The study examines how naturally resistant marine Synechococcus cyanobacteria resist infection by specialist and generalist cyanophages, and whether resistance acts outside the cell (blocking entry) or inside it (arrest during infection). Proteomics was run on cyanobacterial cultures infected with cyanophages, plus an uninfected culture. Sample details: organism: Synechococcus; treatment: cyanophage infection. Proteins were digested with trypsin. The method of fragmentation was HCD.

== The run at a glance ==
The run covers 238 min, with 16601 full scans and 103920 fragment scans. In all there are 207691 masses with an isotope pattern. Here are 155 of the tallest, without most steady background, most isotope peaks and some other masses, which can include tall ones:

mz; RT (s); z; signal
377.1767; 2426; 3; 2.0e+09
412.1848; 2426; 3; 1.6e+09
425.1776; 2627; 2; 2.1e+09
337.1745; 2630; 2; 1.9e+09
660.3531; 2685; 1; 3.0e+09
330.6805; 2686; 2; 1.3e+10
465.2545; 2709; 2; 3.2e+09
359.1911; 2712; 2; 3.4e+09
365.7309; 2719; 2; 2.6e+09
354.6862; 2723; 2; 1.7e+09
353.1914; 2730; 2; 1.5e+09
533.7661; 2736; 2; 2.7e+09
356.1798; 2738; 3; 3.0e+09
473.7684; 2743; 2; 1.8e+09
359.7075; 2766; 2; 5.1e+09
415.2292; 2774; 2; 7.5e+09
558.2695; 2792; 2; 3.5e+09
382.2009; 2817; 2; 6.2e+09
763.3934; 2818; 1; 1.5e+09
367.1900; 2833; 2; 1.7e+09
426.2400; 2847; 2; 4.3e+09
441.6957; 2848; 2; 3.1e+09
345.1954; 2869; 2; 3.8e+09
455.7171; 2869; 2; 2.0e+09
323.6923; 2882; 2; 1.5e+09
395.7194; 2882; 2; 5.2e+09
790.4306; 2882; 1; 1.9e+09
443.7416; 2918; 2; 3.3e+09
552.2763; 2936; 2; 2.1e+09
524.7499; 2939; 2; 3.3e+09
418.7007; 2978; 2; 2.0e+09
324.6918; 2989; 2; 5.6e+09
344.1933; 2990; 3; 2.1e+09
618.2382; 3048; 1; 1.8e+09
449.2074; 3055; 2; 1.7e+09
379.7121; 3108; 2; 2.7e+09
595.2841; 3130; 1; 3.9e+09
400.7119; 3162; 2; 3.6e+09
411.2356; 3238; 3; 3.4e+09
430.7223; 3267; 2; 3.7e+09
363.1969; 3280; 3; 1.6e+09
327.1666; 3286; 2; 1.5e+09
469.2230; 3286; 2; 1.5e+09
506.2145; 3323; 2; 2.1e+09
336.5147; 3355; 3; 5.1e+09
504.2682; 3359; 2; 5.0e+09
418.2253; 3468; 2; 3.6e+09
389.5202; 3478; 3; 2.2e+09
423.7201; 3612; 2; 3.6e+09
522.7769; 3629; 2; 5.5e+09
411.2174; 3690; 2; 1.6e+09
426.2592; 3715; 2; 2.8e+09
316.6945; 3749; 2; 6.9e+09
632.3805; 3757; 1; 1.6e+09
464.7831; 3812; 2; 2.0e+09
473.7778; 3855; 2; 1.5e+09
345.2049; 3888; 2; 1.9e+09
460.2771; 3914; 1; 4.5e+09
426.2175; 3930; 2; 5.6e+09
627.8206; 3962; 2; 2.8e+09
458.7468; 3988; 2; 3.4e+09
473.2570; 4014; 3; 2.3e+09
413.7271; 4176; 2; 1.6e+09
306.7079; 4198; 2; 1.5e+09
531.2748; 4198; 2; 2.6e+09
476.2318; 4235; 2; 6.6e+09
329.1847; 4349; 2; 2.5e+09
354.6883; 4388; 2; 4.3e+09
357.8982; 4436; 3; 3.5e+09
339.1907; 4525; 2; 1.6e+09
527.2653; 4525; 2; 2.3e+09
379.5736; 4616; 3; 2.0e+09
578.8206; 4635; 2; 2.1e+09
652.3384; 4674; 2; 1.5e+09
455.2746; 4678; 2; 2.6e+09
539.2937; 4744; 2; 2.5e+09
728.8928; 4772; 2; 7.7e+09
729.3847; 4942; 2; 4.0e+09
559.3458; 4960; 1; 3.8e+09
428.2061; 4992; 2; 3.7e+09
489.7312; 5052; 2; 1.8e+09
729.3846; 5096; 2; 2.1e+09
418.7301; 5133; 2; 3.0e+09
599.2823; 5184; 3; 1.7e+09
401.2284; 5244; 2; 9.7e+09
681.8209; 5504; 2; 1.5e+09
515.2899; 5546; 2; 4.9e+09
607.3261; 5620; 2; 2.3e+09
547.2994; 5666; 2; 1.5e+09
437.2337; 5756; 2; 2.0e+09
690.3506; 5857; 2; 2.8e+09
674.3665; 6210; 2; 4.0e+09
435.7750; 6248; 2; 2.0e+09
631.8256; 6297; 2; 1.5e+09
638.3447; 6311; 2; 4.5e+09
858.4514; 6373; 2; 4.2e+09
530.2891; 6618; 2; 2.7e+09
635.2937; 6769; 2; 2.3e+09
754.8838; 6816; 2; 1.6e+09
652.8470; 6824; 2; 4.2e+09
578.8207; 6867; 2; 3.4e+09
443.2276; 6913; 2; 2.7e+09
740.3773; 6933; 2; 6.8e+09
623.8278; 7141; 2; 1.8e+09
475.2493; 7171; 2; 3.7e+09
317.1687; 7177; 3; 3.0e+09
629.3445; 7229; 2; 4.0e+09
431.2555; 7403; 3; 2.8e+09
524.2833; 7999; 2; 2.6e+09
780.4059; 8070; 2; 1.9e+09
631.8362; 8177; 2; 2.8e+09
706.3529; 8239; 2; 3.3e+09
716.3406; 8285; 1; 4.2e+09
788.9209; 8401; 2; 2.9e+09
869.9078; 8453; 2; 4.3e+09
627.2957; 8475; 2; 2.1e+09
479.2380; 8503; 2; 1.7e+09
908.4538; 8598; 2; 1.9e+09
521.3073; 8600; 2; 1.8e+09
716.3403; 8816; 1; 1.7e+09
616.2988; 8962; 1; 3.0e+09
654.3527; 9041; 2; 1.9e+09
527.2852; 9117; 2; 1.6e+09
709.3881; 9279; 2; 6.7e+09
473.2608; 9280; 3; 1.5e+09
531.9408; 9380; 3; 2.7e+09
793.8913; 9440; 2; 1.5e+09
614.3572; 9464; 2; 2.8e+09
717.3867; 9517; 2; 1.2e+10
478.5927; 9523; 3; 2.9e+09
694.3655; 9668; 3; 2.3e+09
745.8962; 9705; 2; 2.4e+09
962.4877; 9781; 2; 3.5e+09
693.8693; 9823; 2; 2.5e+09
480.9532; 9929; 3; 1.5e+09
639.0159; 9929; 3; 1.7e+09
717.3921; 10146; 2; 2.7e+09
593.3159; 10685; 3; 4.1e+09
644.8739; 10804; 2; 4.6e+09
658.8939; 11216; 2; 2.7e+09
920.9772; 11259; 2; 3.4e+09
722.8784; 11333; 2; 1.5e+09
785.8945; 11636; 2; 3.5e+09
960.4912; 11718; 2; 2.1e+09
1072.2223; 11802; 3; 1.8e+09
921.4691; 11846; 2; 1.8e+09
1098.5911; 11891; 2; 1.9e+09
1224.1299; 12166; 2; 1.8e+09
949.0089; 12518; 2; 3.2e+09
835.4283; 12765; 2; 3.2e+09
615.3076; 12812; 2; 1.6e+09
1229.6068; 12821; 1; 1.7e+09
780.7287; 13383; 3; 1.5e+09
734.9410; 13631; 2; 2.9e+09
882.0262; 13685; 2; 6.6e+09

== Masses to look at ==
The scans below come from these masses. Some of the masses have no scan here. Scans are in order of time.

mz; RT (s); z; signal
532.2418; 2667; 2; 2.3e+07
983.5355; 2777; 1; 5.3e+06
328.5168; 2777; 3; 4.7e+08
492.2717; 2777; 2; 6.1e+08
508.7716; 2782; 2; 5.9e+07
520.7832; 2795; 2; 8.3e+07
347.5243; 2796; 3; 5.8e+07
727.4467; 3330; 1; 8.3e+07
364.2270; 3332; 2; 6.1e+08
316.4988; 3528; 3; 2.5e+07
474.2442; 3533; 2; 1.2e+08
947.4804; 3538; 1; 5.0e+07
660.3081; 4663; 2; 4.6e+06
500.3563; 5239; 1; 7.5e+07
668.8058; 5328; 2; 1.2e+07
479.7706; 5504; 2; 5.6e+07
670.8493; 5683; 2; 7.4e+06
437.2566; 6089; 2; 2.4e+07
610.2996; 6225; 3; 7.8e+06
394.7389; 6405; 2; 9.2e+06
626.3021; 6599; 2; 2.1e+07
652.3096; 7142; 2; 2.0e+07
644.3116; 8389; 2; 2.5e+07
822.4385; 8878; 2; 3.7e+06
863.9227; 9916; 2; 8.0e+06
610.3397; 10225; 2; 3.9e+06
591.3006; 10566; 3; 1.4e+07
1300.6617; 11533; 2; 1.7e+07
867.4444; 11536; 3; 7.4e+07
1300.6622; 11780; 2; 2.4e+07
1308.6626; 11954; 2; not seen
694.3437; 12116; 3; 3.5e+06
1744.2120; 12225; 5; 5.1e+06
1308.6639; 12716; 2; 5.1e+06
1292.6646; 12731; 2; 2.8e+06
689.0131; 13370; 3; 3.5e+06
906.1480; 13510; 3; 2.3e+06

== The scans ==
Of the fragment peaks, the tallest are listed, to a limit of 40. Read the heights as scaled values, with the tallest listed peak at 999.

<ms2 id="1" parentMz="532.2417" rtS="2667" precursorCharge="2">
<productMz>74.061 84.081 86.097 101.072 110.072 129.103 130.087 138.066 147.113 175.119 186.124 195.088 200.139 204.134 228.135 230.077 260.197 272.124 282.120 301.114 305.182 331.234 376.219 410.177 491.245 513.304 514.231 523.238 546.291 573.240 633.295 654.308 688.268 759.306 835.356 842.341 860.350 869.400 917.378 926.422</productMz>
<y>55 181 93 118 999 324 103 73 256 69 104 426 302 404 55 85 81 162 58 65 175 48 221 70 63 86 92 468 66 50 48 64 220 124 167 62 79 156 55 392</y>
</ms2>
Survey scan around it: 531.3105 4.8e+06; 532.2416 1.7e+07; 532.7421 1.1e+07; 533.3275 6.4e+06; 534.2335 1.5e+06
Rank 1: HGSQYDATGK
Est. probability: 99%
Annotated peaks:
Imm-T: 74.061
Imm-K-NH3: 84.081
Imm-Q: 101.072
Imm-H: 110.072
y1-H2O: 129.103
y1-NH3: 130.087
y1: 147.113
y2-H2O: 186.124
b2: 195.088
y2: 204.134
b3: 282.120
y3: 305.182
y4: 376.219
b4: 410.177
y5: 491.245
parent-H2O++: 523.238
b5: 573.240
y6: 654.308
b6: 688.268
b7: 759.306
b8-H2O: 842.341
b8: 860.350
y8: 869.400
b9: 917.378
y9: 926.422

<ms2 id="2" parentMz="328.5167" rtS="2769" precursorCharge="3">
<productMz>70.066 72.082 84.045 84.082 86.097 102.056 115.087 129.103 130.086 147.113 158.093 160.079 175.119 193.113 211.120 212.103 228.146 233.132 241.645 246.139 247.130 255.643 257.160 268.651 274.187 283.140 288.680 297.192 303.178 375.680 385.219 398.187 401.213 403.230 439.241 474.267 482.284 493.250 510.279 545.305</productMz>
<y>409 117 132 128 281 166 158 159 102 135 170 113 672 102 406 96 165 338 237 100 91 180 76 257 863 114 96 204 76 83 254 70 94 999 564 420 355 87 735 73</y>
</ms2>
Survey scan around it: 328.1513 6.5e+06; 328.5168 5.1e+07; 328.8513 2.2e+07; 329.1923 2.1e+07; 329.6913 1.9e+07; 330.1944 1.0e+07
Rank 1: ARPNAAEVR
Est. probability: 99%
Annotated peaks:
Imm-P: 70.066
Imm-V: 72.082
Imm-E-H2O: 84.045
Imm-E: 102.056
y1-NH3: 158.093
y1: 175.119
y3-H2O++: 193.113
b2-NH3: 211.120
PN internal: 212.103
b2: 228.146
b5-NH3++: 247.130
b5++: 255.643
y2-NH3: 257.160
y2: 274.187
PNA internal: 283.140
y3-H2O: 385.219
y3: 403.230
b4: 439.241
y4: 474.267
a5: 482.284
b5-NH3: 493.250
b5: 510.279
y5: 545.305

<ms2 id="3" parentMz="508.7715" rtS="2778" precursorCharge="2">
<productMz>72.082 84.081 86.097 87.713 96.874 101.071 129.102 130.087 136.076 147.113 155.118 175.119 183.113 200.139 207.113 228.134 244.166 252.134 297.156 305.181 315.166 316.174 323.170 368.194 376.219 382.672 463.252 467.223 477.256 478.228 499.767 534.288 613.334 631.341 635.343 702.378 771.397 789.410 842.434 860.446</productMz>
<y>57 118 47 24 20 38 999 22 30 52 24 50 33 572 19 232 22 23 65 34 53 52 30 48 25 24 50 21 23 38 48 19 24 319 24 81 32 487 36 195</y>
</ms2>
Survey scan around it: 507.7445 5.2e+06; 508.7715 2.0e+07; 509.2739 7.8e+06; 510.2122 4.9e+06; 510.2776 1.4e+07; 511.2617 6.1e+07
Rank 1: (cam)-VASAPASAGTK
Est. probability: 75%
Annotated peaks:
Imm-V: 72.082
Imm-K-NH3: 84.081
a1: 129.102
y1-NH3: 130.087
y1: 147.113
a2: 200.139
b2: 228.134
b3-H2O: 297.156
y3: 305.181
b3: 315.166
y7++: 316.174
b4-H2O: 368.194
y4: 376.219
y5: 463.252
parent-H2O++: 499.767
y6: 534.288
y7-H2O: 613.334
y7: 631.341
y8: 702.378
y9-H2O: 771.397
y9: 789.410
y10-H2O: 842.434
y10: 860.446

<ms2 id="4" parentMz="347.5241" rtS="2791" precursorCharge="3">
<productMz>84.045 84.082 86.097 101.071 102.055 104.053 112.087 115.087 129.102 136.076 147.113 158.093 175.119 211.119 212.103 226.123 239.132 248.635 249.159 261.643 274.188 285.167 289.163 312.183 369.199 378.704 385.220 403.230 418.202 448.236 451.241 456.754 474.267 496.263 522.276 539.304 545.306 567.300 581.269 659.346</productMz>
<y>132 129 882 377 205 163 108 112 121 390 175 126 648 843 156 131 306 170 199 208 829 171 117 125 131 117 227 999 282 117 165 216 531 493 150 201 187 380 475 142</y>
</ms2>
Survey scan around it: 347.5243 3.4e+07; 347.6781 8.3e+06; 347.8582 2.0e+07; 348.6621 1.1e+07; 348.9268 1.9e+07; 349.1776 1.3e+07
Relative to scan 2, the neutral mass is about 57.02 Da heavier. Recurring here: that scan's y1, y2, y3, y4 and y5. Moved by the same mass: scan 2's b2 to 285.167, b4 to 496.263, b5 to 567.300.
Rank 1: (cam)-ARPNAAEVR
Est. probability: 90%
Annotated peaks:
Imm-E-H2O: 84.045
a1: 101.071
Imm-E: 102.055
Imm-R-NH3: 112.087
y1-NH3: 158.093
y1: 175.119
PN internal: 212.103
b4++: 248.635
y2: 274.188
b2: 285.167
y7++: 378.704
y3-H2O: 385.220
y3: 403.230
y8-NH3++: 448.236
y8++: 456.754
y4: 474.267
b4: 496.263
a5: 539.304
y5: 545.306
b5: 567.300
y6: 659.346

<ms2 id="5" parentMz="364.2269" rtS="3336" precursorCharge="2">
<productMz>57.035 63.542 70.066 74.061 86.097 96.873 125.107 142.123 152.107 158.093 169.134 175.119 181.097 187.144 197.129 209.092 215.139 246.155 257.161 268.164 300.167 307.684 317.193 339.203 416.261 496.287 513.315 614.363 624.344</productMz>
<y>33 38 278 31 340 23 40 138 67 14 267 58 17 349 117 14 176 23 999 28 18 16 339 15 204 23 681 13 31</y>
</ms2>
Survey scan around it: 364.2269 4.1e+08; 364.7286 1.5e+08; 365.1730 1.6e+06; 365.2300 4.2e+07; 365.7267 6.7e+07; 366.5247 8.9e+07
Rank 1: LTPVAAR
Est. probability: 99%
Annotated peaks:
Imm-P: 70.066
Imm-T: 74.061
Imm-L/I: 86.097
y1-NH3: 158.093
y1: 175.119
a2: 187.144
b2-H2O: 197.129
b2: 215.139
y2: 246.155
y5++: 257.161
PVA internal: 268.164
y3-NH3: 300.167
y6++: 307.684
y3: 317.193
PVAA internal: 339.203
y4: 416.261
y5-NH3: 496.287
y5: 513.315
y6: 614.363

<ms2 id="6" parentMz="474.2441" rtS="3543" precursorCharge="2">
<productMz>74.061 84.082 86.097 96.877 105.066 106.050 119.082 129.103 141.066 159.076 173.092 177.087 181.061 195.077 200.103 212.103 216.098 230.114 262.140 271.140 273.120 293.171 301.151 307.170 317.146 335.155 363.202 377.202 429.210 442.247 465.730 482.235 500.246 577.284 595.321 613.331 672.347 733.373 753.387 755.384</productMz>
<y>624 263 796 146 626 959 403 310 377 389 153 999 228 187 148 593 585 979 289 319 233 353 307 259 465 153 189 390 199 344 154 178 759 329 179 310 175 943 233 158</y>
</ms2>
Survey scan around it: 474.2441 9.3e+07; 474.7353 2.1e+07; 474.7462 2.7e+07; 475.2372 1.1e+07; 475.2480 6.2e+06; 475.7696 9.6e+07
Rank 1: TQAQAIGTAS
Est. probability: 99%
Annotated peaks:
a1: 74.061
Imm-L/I: 86.097
y1: 106.050
y2-H2O: 159.076
TA internal: 173.092
y2: 177.087
QA internal: 200.103
b2-H2O: 212.103
b2: 230.114
AQA internal: 271.140
b3: 301.151
y4-H2O: 317.146
y4: 335.155
b4: 429.210
parent-NH3++: 465.730
b5-H2O: 482.235
b5: 500.246
b6-H2O: 595.321
b6: 613.331
b8-H2O: 753.387

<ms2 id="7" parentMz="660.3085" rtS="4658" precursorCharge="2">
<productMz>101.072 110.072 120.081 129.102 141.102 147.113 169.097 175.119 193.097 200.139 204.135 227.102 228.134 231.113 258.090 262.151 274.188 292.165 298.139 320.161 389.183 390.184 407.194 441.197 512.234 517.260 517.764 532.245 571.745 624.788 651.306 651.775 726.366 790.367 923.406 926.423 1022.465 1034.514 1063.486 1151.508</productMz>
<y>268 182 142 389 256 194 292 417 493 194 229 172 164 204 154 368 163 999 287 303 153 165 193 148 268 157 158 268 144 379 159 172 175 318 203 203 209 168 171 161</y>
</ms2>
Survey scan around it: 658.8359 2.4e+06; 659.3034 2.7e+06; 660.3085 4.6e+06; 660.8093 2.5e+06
Rank 1: APEVDW(ox)M(ox)GVQR
Est. probability: 70%
Annotated peaks:
Imm-Q: 101.072
a2: 141.102
b2: 169.097
y1: 175.119
b3: 298.139
PEVD internal: 441.197
b5: 512.234
y10++: 624.788
parent-H2O++: 651.306
y7: 923.406
y8: 1022.465
y9: 1151.508

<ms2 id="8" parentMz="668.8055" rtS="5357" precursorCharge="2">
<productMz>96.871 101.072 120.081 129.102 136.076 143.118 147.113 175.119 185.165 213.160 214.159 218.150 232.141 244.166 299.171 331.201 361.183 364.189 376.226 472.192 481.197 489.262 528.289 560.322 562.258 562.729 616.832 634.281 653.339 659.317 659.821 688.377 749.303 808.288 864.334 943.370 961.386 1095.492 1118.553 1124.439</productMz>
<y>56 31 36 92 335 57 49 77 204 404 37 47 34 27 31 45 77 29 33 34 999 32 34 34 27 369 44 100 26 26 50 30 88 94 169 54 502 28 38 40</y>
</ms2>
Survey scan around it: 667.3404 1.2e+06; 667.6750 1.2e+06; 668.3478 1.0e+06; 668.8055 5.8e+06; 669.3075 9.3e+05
Rank 1: VLYPN(deam)DGTDEGR
Est. probability: 99%
Annotated peaks:
Imm-Y: 136.076
y1: 175.119
a2: 185.165
b2: 213.160
y2: 232.141
y3: 361.183
b3: 376.226
y9-H2O++: 472.192
y9++: 481.197
y10++: 562.729
y6: 634.281
y7: 749.303
y8: 864.334
y9-H2O: 943.370
y9: 961.386

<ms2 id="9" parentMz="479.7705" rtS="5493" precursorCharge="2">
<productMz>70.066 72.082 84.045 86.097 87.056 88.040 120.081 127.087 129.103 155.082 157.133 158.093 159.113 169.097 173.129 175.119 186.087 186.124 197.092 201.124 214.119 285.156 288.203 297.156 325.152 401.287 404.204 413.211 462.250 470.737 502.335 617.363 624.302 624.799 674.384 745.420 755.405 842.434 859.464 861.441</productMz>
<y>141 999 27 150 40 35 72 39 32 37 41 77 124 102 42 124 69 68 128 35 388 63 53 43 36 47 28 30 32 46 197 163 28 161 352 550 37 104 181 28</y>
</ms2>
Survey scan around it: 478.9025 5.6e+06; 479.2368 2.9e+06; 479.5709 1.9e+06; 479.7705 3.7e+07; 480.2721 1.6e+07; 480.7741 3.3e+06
Rank 1: VNAGDTLLR
Est. probability: 99%
Annotated peaks:
Imm-V: 72.082
Imm-L/I: 86.097
Imm-N: 87.056
Imm-D: 88.040
y1-NH3: 158.093
y1: 175.119
NA internal: 186.087
a2: 186.124
b2-NH3: 197.092
b2: 214.119
b3: 285.156
y2: 288.203
b4-NH3: 325.152
y3: 401.287
y4: 502.335
y5: 617.363
y6: 674.384
y7: 745.420
y8-NH3: 842.434
y8: 859.464

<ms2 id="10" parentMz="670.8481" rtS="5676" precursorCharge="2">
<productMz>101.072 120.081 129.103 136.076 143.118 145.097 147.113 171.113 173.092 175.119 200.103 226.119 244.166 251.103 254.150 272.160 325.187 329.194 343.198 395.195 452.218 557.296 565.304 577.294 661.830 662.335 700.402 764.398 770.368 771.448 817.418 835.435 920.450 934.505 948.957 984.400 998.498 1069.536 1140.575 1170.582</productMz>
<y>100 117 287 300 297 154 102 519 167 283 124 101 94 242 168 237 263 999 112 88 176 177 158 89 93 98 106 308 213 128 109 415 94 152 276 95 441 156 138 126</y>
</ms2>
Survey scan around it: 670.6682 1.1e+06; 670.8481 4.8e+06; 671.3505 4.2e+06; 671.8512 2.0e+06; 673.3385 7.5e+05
Rank 1: VATAYAAQLGTM(ox)K
Est. probability: 99%
Annotated peaks:
Imm-Q: 101.072
y1-H2O: 129.103
Imm-Y: 136.076
a2: 143.118
AT-CO internal: 145.097
y1: 147.113
b2: 171.113
AT internal: 173.092
AQ internal: 200.103
a3: 244.166
b3-H2O: 254.150
b3: 272.160
b4-H2O: 325.187
b4: 343.198
y3: 395.195
y4: 452.218
y5: 565.304
b6: 577.294
parent-NH3++: 662.335
y7-CH4SO: 700.402
y7: 764.398
y8-H2O: 817.418
y8: 835.435
y9-CH4SO: 934.505
y9: 998.498
y10: 1069.536
y11: 1170.582

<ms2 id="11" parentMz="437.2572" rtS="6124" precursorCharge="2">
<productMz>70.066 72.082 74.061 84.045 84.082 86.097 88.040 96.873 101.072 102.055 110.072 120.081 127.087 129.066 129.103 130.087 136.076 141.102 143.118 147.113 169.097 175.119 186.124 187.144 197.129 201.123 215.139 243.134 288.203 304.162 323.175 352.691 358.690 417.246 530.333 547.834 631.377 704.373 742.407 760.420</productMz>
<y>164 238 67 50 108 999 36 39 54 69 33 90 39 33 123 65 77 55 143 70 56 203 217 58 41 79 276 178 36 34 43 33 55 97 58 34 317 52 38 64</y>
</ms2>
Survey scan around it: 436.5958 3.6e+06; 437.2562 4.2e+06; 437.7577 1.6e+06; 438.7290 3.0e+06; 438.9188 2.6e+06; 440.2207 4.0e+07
Rank 1: LETILER
Est. probability: 99%
Annotated peaks:
Imm-T: 74.061
Imm-E-H2O: 84.045
Imm-L/I: 86.097
Imm-E: 102.055
y1: 175.119
a2: 215.139
b2: 243.134
y2: 304.162
y3: 417.246
y4: 530.333
y5: 631.377
y6-H2O: 742.407
y6: 760.420

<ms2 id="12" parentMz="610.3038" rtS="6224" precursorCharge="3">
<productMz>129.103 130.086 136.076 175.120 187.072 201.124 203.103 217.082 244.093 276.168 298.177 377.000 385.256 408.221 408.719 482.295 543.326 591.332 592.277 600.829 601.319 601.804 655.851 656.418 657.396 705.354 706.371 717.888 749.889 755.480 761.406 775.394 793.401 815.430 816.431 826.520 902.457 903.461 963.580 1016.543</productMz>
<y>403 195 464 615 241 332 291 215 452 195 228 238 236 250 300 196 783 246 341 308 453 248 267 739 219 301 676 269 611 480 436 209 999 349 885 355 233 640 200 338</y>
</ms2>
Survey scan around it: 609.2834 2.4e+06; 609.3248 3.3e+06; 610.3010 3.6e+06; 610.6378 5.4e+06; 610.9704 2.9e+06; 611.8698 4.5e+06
Rank 1: GGESSTEAM(ox)HAVLGTPLR
Est. probability: 99%
Annotated peaks:
y1: 175.120
GE internal: 187.072
ES internal: 217.082
b3: 244.093
y3: 385.256
y9++: 482.295
y5: 543.326
y11++: 591.332
y12++: 655.851
y6: 656.418
y13++: 706.371
y14-CH4SO++: 717.888
y14++: 749.889
y7: 755.480
y15-CH4SO++: 761.406
y15++: 793.401
y8: 826.520
y9: 963.580

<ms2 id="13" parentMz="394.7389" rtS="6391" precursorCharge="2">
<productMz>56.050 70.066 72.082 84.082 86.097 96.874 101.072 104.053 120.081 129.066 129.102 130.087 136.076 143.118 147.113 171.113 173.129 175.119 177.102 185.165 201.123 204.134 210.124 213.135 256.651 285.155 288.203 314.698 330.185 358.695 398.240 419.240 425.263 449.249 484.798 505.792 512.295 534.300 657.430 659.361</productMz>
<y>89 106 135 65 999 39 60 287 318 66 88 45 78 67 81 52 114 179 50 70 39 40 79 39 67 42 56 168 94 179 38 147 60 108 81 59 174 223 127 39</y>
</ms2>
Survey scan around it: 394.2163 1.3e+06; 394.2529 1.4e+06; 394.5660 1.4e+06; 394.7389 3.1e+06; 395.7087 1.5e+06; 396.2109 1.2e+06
Rank 1: MGVQLIK
Est. probability: 90%
Annotated peaks:
Imm-V: 72.082
Imm-K-NH3: 84.082
Imm-L/I: 86.097
Imm-Q: 101.072
Imm-M: 104.053
y1-H2O: 129.102
y1-NH3: 130.087
y1: 147.113
GVQ internal: 285.155
GVQL internal: 398.240
y6: 657.430

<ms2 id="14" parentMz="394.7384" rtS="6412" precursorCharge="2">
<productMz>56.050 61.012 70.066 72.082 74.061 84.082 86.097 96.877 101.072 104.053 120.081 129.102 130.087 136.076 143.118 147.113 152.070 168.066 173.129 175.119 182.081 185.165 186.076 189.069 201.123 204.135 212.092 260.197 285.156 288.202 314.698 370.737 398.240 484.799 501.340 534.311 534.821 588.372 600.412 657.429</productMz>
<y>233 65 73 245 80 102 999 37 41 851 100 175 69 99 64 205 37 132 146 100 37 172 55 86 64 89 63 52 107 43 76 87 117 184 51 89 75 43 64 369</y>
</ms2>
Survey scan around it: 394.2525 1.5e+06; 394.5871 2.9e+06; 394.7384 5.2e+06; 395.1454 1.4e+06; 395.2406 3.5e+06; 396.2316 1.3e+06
Rank 1: MGVQLIK
Est. probability: 99%
Annotated peaks:
Imm-V: 72.082
Imm-K-NH3: 84.082
Imm-L/I: 86.097
Imm-Q: 101.072
Imm-M: 104.053
y1-H2O: 129.102
y1-NH3: 130.087
y1: 147.113
b2: 189.069
y2: 260.197
GVQ internal: 285.156
GVQL internal: 398.240
y4: 501.340
y5: 600.412
y6: 657.429

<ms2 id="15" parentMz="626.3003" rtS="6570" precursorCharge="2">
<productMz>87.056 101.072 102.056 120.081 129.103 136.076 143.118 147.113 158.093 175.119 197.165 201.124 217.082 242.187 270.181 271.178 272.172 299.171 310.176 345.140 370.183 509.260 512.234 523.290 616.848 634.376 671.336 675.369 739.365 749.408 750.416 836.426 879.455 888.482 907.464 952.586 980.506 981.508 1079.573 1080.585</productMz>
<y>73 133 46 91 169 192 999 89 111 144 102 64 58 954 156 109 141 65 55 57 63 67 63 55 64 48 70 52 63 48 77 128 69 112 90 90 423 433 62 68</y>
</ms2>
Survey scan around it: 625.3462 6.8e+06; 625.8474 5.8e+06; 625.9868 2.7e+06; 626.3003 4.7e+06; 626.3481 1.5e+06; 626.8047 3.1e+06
Rank 1: TDQASDALQFR
Est. probability: 90%
Annotated peaks:
Imm-Q: 101.072
Imm-F: 120.081
y1-NH3: 158.093
y1: 175.119
b2: 217.082
b3: 345.140
y9-H2O++: 509.260
y7: 836.426
y8: 907.464

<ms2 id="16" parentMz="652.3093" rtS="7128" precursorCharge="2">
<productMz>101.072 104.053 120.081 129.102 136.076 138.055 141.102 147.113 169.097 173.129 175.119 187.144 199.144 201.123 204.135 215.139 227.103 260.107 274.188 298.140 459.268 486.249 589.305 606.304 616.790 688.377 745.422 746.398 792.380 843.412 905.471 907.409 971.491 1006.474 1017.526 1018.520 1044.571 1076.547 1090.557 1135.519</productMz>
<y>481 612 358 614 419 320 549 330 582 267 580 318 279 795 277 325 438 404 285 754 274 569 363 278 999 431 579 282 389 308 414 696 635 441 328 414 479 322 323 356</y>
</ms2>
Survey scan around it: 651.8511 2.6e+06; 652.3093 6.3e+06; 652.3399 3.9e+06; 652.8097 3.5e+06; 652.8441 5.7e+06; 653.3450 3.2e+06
Rank 1: APEVDWM(ox)GVQR
Est. probability: 99%
Annotated peaks:
Imm-Q: 101.072
Imm-M: 104.053
a2: 141.102
b2: 169.097
y1: 175.119
b3: 298.140
y4: 459.268
y5: 606.304
y10++: 616.790
y6: 792.380
y7-CH4SO: 843.412
y7: 907.409
y8: 1006.474
y9: 1135.519

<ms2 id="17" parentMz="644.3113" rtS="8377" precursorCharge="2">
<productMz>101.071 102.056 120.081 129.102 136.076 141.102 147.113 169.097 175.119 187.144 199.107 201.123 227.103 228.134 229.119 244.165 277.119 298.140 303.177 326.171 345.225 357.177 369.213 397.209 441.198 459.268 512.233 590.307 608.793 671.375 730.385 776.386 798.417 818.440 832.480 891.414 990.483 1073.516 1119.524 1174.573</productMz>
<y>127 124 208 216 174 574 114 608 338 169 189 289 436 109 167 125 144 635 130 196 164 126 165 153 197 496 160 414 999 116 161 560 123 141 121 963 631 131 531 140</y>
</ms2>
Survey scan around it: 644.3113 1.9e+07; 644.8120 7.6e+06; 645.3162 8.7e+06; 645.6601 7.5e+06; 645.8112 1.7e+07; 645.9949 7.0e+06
Compared with scan 16, the neutral mass is about 16.00 Da lighter. The peaks in common include that scan's b2, b3, y1 and y4. Shifted by that mass: that scan's y5 to 590.307, y6 to 776.386, y7 to 891.414, y8 to 990.483, y9 to 1119.524.
Rank 1: APEVDWMGVQR
Est. probability: 99%
Annotated peaks:
Imm-Q: 101.071
Imm-E: 102.056
a2: 141.102
b2: 169.097
y1: 175.119
PE-CO internal: 199.107
EV-CO internal: 201.123
PE internal: 227.103
VQ internal: 228.134
EV internal: 229.119
b3: 298.140
y2: 303.177
PEV internal: 326.171
a4: 369.213
b4: 397.209
PEVD internal: 441.198
y4: 459.268
b5: 512.233
y5: 590.307
y10++: 608.793
y6: 776.386
y7: 891.414
y8: 990.483
y9: 1119.524

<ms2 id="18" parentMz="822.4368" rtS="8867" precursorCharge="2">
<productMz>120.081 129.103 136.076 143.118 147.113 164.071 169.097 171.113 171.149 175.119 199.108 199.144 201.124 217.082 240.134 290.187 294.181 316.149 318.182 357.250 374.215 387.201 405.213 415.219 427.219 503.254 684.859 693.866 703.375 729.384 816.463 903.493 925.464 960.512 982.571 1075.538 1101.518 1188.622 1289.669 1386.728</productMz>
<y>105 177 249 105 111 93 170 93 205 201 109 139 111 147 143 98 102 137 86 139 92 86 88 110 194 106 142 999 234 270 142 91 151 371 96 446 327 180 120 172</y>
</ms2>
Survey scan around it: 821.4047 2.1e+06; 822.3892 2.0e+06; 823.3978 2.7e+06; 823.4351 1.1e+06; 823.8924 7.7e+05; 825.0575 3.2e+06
Rank 1: VSAPTLDGSLSLEAQR
Est. probability: 99%
Annotated peaks:
b2-H2O: 169.097
PT-CO internal: 171.113
y1: 175.119
PT internal: 199.108
SL internal: 201.124
b3-H2O: 240.134
y3: 374.215
PTLD internal: 427.219
y4: 503.254
y13-H2O++: 684.859
y13++: 693.866
y6: 703.375
y14++: 729.384
y7: 816.463
y8: 903.493
y9: 960.512
y10: 1075.538
y11: 1188.622
y12: 1289.669
y13: 1386.728

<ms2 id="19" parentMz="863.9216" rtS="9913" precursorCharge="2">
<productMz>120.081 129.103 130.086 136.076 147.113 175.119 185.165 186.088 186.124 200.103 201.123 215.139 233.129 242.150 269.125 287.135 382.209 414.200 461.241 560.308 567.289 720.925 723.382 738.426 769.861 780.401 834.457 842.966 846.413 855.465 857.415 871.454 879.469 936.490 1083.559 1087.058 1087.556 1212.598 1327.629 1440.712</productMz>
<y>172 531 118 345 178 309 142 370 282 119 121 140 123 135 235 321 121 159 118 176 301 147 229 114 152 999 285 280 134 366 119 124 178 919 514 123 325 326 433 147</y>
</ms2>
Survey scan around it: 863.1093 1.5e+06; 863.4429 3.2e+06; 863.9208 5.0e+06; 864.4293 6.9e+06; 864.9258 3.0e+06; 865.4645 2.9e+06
Rank 1: GQTLDEFGVGGVGSTFR
Est. probability: 99%
Annotated peaks:
Imm-F: 120.081
y1: 175.119
b2: 186.088
TL internal: 215.139
b3-H2O: 269.125
b3: 287.135
b4-H2O: 382.209
y5: 567.289
y7: 723.382
y8: 780.401
y9: 879.469
y10: 936.490
y11: 1083.559
y12: 1212.598
y13: 1327.629
y14: 1440.712

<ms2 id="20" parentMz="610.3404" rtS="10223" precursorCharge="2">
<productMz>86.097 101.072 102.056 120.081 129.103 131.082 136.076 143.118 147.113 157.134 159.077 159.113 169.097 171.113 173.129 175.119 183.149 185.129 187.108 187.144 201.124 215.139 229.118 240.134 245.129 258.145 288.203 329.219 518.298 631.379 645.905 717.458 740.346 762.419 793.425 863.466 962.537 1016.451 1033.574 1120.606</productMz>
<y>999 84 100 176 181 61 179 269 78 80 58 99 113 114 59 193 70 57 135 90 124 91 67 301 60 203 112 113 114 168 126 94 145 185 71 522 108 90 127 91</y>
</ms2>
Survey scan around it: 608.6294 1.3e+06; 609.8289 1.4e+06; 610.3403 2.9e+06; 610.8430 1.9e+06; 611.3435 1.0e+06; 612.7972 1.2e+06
Rank 1: VSAVTMITELR
Est. probability: 99%
Annotated peaks:
Imm-L/I: 86.097
Imm-E: 102.056
SA-CO internal: 131.082
AV-CO internal: 143.118
SA internal: 159.077
a2: 159.113
b2-H2O: 169.097
AV internal: 171.113
VT-CO internal: 173.129
y1: 175.119
b2: 187.108
IT-CO internal: 187.144
VT internal: 201.124
IT internal: 215.139
b3-H2O: 240.134
b3: 258.145
y2: 288.203
y4: 518.298
y5: 631.379
y6: 762.419
y7: 863.466
y8: 962.537
y9: 1033.574
y10: 1120.606

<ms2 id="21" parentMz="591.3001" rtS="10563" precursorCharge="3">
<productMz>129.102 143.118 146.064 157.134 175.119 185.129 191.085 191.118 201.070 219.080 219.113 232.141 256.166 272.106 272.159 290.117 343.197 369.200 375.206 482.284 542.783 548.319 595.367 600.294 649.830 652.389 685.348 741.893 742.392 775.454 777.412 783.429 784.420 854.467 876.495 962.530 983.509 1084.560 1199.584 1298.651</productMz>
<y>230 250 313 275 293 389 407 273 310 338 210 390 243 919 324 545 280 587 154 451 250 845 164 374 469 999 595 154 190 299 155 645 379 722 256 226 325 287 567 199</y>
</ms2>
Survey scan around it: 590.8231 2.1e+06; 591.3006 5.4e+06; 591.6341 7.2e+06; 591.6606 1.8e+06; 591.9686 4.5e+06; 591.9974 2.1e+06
Rank 1: MSALAVDTEAMGLIHGR
Est. probability: 99%
Annotated peaks:
AL-CO internal: 157.134
y1: 175.119
AL internal: 185.129
a2: 191.085
b2-H2O: 201.070
b2: 219.080
y2: 232.141
ALA internal: 256.166
b3-H2O: 272.106
SAL internal: 272.159
b3: 290.117
SALA internal: 343.197
y3: 369.200
y4: 482.284
y10++: 542.783
y5: 595.367
y11++: 600.294
y12++: 649.830
y6: 652.389
y13++: 685.348
y14++: 741.893
y14++ M+1: 742.392
y15++: 777.412
y7: 783.429
y8: 854.467
y9: 983.509
y10: 1084.560
y11: 1199.584
y12: 1298.651

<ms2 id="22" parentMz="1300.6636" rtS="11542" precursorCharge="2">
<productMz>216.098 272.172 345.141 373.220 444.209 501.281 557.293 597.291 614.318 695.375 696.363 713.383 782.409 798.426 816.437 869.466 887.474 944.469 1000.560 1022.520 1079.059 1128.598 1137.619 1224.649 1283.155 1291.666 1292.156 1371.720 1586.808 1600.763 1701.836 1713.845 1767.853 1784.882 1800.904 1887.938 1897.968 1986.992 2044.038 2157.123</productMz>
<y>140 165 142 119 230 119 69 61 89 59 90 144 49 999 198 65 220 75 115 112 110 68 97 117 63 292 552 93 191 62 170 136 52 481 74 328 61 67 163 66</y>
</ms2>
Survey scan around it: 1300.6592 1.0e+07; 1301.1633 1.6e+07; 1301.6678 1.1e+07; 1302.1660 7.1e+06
Rank 1: NTEVLGVSVDSQFSHLAW(ox)IQTPR
Est. probability: 75%
Annotated peaks:
b2: 216.098
y2: 272.172
b3: 345.141
y3: 373.220
b4: 444.209
y4: 501.281
b5: 557.293
b6-NH3: 597.291
b6: 614.318
b7-H2O: 695.375
b7-NH3: 696.363
b7: 713.383
b8-H2O: 782.409
y6-H2O: 798.426
y6: 816.437
y7-H2O: 869.466
y7: 887.474
y16++: 944.469
y8: 1000.560
y18++: 1022.520
y19++: 1079.059
y20++: 1128.598
y9: 1137.619
y10: 1224.649
parent-H2O++: 1291.666
parent-NH3++: 1292.156
y11: 1371.720
y13: 1586.808
b15: 1600.763
y14: 1701.836
b16: 1713.845
b17-NH3: 1767.853
b17: 1784.882
y15: 1800.904
y16: 1887.938
y18: 2044.038
y19: 2157.123

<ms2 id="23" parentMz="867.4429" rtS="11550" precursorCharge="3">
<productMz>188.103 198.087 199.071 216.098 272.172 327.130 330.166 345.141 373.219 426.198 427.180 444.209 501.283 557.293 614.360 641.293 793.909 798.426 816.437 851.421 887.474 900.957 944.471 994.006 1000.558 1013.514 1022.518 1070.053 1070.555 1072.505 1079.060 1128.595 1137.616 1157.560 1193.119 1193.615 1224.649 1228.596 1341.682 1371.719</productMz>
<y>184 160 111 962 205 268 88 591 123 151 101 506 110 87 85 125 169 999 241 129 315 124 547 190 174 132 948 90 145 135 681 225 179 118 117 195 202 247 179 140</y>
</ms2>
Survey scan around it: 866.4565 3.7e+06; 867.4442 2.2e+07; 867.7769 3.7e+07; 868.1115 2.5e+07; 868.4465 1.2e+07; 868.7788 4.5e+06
Rank 1: NTEVLGVSVDSQFSHLAW(ox)IQTPR
Est. probability: 90%
Annotated peaks:
a2: 188.103
b2-H2O: 198.087
b2-NH3: 199.071
b2: 216.098
y2: 272.172
b3-H2O: 327.130
TEV internal: 330.166
b3: 345.141
y3: 373.219
b4-H2O: 426.198
b4-NH3: 427.180
b4: 444.209
y4: 501.283
b5: 557.293
y5: 614.360
y13++: 793.909
y6-H2O: 798.426
y6: 816.437
y14++: 851.421
y7: 887.474
y15++: 900.957
y16++: 944.471
y17++: 994.006
y8: 1000.558
y18-H2O++: 1013.514
y18++: 1022.518
y19-H2O++: 1070.053
y19-NH3++: 1070.555
y19++: 1079.060
y20++: 1128.595
y9: 1137.616
y21++: 1193.119
y21++ M+1: 1193.615
y10: 1224.649
y11: 1371.719

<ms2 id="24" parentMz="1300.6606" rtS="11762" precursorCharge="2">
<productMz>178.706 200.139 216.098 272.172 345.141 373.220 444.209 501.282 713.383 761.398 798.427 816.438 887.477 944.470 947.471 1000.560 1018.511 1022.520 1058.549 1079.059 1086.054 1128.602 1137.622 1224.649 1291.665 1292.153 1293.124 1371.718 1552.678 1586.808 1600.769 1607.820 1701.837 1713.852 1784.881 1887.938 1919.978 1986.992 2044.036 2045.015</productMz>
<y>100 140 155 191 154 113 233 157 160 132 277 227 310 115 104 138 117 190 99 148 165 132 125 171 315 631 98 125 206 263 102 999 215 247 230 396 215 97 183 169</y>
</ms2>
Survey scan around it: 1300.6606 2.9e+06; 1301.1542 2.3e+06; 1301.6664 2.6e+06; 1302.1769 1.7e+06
The same neutral mass as scan 23, in a different charge state, but 4 min later. Shared peaks include scan 23's y8, y9, y10, y11, y16++, y18++, y19++ and y20++.
Rank 1: NTEVLGVSVDSQFSHLAW(ox)IQTPR
Est. probability: 75%
Annotated peaks:
b2: 216.098
y2: 272.172
b3: 345.141
y3: 373.220
b4: 444.209
y4: 501.282
b7: 713.383
y6-H2O: 798.427
y6: 816.438
y7: 887.477
y16++: 944.470
y8: 1000.560
y18++: 1022.520
y19++: 1079.059
y20++: 1128.602
y9: 1137.622
y10: 1224.649
parent-H2O++: 1291.665
parent-NH3++: 1292.153
y11: 1371.718
y13: 1586.808
b15: 1600.769
y14: 1701.837
b16: 1713.852
b17: 1784.881
y16: 1887.938
y18: 2044.036

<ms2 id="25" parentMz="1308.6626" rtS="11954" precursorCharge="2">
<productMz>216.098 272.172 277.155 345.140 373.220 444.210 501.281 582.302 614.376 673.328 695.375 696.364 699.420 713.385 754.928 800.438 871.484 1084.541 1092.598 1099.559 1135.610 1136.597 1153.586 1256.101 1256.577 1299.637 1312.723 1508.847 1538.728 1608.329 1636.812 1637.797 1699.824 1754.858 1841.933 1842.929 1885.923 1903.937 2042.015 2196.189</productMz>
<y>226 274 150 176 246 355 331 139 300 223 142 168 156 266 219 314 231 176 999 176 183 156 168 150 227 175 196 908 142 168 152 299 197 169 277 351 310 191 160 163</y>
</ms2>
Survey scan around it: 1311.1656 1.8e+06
Rank 1: unknown

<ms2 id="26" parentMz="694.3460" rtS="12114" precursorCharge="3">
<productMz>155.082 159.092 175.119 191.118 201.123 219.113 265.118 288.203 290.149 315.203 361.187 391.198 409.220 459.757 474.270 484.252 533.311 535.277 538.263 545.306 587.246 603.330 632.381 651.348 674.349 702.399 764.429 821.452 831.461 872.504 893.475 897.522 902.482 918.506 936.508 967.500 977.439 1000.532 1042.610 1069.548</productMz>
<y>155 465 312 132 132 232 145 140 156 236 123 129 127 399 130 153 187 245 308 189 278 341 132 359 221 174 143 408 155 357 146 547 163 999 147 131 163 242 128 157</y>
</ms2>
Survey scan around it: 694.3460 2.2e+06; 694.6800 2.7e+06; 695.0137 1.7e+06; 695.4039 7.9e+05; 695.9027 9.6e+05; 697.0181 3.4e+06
Rank 1: FAATPVM(ox)QDWPGLIEAYR
Est. probability: 99%
Annotated peaks:
PG internal: 155.082
Imm-W: 159.092
y1: 175.119
a2: 191.118
b2: 219.113
b3: 290.149
b4: 391.198
y3: 409.220
y8++: 459.757
y4: 538.263
PVM(ox)QD internal: 587.246
y5: 651.348
y6: 764.429
y7: 821.452
y8: 918.506
b9: 977.439

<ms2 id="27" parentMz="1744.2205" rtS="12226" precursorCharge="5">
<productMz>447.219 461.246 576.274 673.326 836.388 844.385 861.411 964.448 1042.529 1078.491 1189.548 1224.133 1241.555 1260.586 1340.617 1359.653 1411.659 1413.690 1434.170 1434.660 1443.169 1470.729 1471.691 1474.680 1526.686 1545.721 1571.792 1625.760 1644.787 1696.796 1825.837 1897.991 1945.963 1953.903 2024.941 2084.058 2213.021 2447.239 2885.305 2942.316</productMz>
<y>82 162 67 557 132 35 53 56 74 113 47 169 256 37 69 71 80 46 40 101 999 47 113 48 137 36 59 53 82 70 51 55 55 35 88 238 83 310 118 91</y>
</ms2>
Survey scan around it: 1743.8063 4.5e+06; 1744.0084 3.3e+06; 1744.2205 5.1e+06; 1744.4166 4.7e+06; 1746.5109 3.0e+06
Rank 1: not identified

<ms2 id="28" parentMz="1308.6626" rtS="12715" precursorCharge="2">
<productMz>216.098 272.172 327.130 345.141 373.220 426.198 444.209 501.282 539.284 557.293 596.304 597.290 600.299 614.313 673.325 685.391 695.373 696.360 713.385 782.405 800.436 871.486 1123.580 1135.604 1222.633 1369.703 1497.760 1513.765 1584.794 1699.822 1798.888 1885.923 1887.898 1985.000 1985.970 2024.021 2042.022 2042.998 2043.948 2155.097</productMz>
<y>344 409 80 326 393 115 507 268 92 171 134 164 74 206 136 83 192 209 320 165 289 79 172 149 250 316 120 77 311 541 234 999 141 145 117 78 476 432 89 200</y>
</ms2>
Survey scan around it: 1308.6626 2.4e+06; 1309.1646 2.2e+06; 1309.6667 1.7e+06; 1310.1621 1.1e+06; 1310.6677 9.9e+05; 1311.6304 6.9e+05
Rank 1: none found

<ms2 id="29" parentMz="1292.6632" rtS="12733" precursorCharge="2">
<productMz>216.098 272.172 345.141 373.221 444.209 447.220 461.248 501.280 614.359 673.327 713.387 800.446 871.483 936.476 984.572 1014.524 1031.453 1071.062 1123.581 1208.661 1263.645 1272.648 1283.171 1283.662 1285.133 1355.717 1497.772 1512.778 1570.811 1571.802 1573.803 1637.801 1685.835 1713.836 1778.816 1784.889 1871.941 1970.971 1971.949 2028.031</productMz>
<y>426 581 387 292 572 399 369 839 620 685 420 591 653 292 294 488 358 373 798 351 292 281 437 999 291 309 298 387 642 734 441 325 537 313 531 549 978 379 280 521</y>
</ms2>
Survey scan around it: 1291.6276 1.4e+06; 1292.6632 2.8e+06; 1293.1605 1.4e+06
Against scan 23, the neutral mass is about 16.00 Da lighter. The peaks in common include that scan's b2, b3, b4, y2, y3, y4 and y5. Shifted by that mass: that scan's y6 to 800.446, y7 to 871.483, y8 to 984.572, y10 to 1208.661, y11 to 1355.717.
Rank 1: NTEVLGVSVDSQFSHLAWIQTPR
Est. probability: 99%
Annotated peaks:
b2: 216.098
y2: 272.172
b3: 345.141
y3: 373.221
b4: 444.209
y4: 501.280
y5: 614.359
b7: 713.387
y6: 800.446
y7: 871.483
y16++: 936.476
y8: 984.572
b10: 1014.524
y19++: 1071.062
y10: 1208.661
parent-H2O++: 1283.662
y11: 1355.717
y13: 1570.811
y13 M+1: 1571.802
y14: 1685.835
b16: 1713.836
b17: 1784.889
y16: 1871.941
b18: 1970.971
y18: 2028.031

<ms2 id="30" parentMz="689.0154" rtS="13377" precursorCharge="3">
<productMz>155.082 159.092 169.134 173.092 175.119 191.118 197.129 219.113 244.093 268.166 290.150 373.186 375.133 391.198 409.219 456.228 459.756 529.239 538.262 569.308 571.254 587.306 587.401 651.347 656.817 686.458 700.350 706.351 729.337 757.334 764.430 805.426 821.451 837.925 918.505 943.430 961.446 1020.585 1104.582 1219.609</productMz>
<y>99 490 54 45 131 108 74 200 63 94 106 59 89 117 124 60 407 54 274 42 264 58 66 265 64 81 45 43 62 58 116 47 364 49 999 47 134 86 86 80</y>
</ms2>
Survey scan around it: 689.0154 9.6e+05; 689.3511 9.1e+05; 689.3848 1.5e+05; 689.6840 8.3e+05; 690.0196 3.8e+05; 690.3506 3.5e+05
Compared with scan 26, the neutral mass is about 15.99 Da lighter. The peaks in common include that scan's y1, y3, y4, y5, y6, y7, y8 and y8++. Moved by the same mass: that scan's b9 to 961.446.
Rank 1: FAATPVMQDWPGLIEAYR
Est. probability: 99%
Annotated peaks:
PG internal: 155.082
Imm-W: 159.092
PV-CO internal: 169.134
AT internal: 173.092
y1: 175.119
a2: 191.118
PV internal: 197.129
b2: 219.113
QD internal: 244.093
PGL internal: 268.166
b3: 290.150
b4-H2O: 373.186
MQD internal: 375.133
b4: 391.198
y3: 409.219
PVMQ internal: 456.228
y8++: 459.756
y4: 538.262
b6-H2O: 569.308
PVMQD internal: 571.254
y5: 651.347
b7-H2O: 700.350
PVMQDW internal: 757.334
y6: 764.430
y7: 821.451
y14++: 837.925
y8: 918.505
b9-H2O: 943.430
b9: 961.446
y9: 1104.582
y10: 1219.609

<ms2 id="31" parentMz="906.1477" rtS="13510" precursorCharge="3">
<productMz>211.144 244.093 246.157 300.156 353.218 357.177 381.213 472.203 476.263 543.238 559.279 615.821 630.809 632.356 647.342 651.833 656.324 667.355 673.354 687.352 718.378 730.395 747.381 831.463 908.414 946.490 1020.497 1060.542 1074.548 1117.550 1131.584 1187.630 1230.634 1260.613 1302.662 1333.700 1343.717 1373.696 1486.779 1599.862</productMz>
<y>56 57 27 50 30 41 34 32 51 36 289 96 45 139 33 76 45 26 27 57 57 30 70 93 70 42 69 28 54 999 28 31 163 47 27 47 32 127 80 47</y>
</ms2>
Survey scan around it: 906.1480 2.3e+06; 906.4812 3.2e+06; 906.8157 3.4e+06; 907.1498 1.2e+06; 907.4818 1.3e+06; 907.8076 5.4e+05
Rank 1: IEKFEAIDQIDAILPLC(cam)DGVMVAR
Est. probability: 90%
Annotated peaks:
LP internal: 211.144
DQ internal: 244.093
y2: 246.157
AID internal: 300.156
b3-H2O: 353.218
IDQ internal: 357.177
DQID internal: 472.203
y4: 476.263
y10++: 559.279
y11++: 615.821
y6: 632.356
b5: 647.342
b11++: 651.833
b12++: 687.352
b6: 718.378
y7: 747.381
b7: 831.463
b8: 946.490
y9: 1020.497
b9: 1074.548
y10: 1117.550
b10: 1187.630
y11: 1230.634
b11: 1302.662
y12: 1343.717
b12: 1373.696
b13: 1486.779
b14: 1599.862

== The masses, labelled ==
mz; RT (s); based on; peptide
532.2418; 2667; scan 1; HGSQYDATGK
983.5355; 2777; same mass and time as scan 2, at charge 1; ARPNAAEVR
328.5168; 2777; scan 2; ARPNAAEVR
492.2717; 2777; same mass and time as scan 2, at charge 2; ARPNAAEVR
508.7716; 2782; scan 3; (cam)-VASAPASAGTK (uncertain)
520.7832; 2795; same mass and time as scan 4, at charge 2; (cam)-ARPNAAEVR
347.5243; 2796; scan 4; (cam)-ARPNAAEVR
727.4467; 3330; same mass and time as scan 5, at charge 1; LTPVAAR
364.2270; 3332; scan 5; LTPVAAR
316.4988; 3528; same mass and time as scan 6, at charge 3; TQAQAIGTAS
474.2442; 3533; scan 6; TQAQAIGTAS
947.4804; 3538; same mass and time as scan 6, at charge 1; TQAQAIGTAS
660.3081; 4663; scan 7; APEVDW(ox)M(ox)GVQR (uncertain)
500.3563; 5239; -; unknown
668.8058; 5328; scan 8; VLYPN(deam)DGTDEGR
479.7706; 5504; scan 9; VNAGDTLLR
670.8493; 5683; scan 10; VATAYAAQLGTM(ox)K
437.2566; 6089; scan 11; LETILER
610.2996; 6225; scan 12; GGESSTEAM(ox)HAVLGTPLR
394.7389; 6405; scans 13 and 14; MGVQLIK
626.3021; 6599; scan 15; TDQASDALQFR
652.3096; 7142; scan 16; APEVDWM(ox)GVQR
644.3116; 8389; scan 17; APEVDWMGVQR
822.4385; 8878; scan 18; VSAPTLDGSLSLEAQR
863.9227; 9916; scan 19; GQTLDEFGVGGVGSTFR
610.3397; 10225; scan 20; VSAVTMITELR
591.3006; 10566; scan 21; MSALAVDTEAMGLIHGR
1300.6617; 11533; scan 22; NTEVLGVSVDSQFSHLAW(ox)IQTPR (uncertain)
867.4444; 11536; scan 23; NTEVLGVSVDSQFSHLAW(ox)IQTPR
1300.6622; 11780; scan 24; NTEVLGVSVDSQFSHLAW(ox)IQTPR (uncertain)
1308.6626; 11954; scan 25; unknown
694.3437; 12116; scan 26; FAATPVM(ox)QDWPGLIEAYR
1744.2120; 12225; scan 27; unknown
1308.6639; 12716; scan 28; unknown
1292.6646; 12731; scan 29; NTEVLGVSVDSQFSHLAWIQTPR
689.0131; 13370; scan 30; FAATPVMQDWPGLIEAYR
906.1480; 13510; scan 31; IEKFEAIDQIDAILPLC(cam)DGVMVAR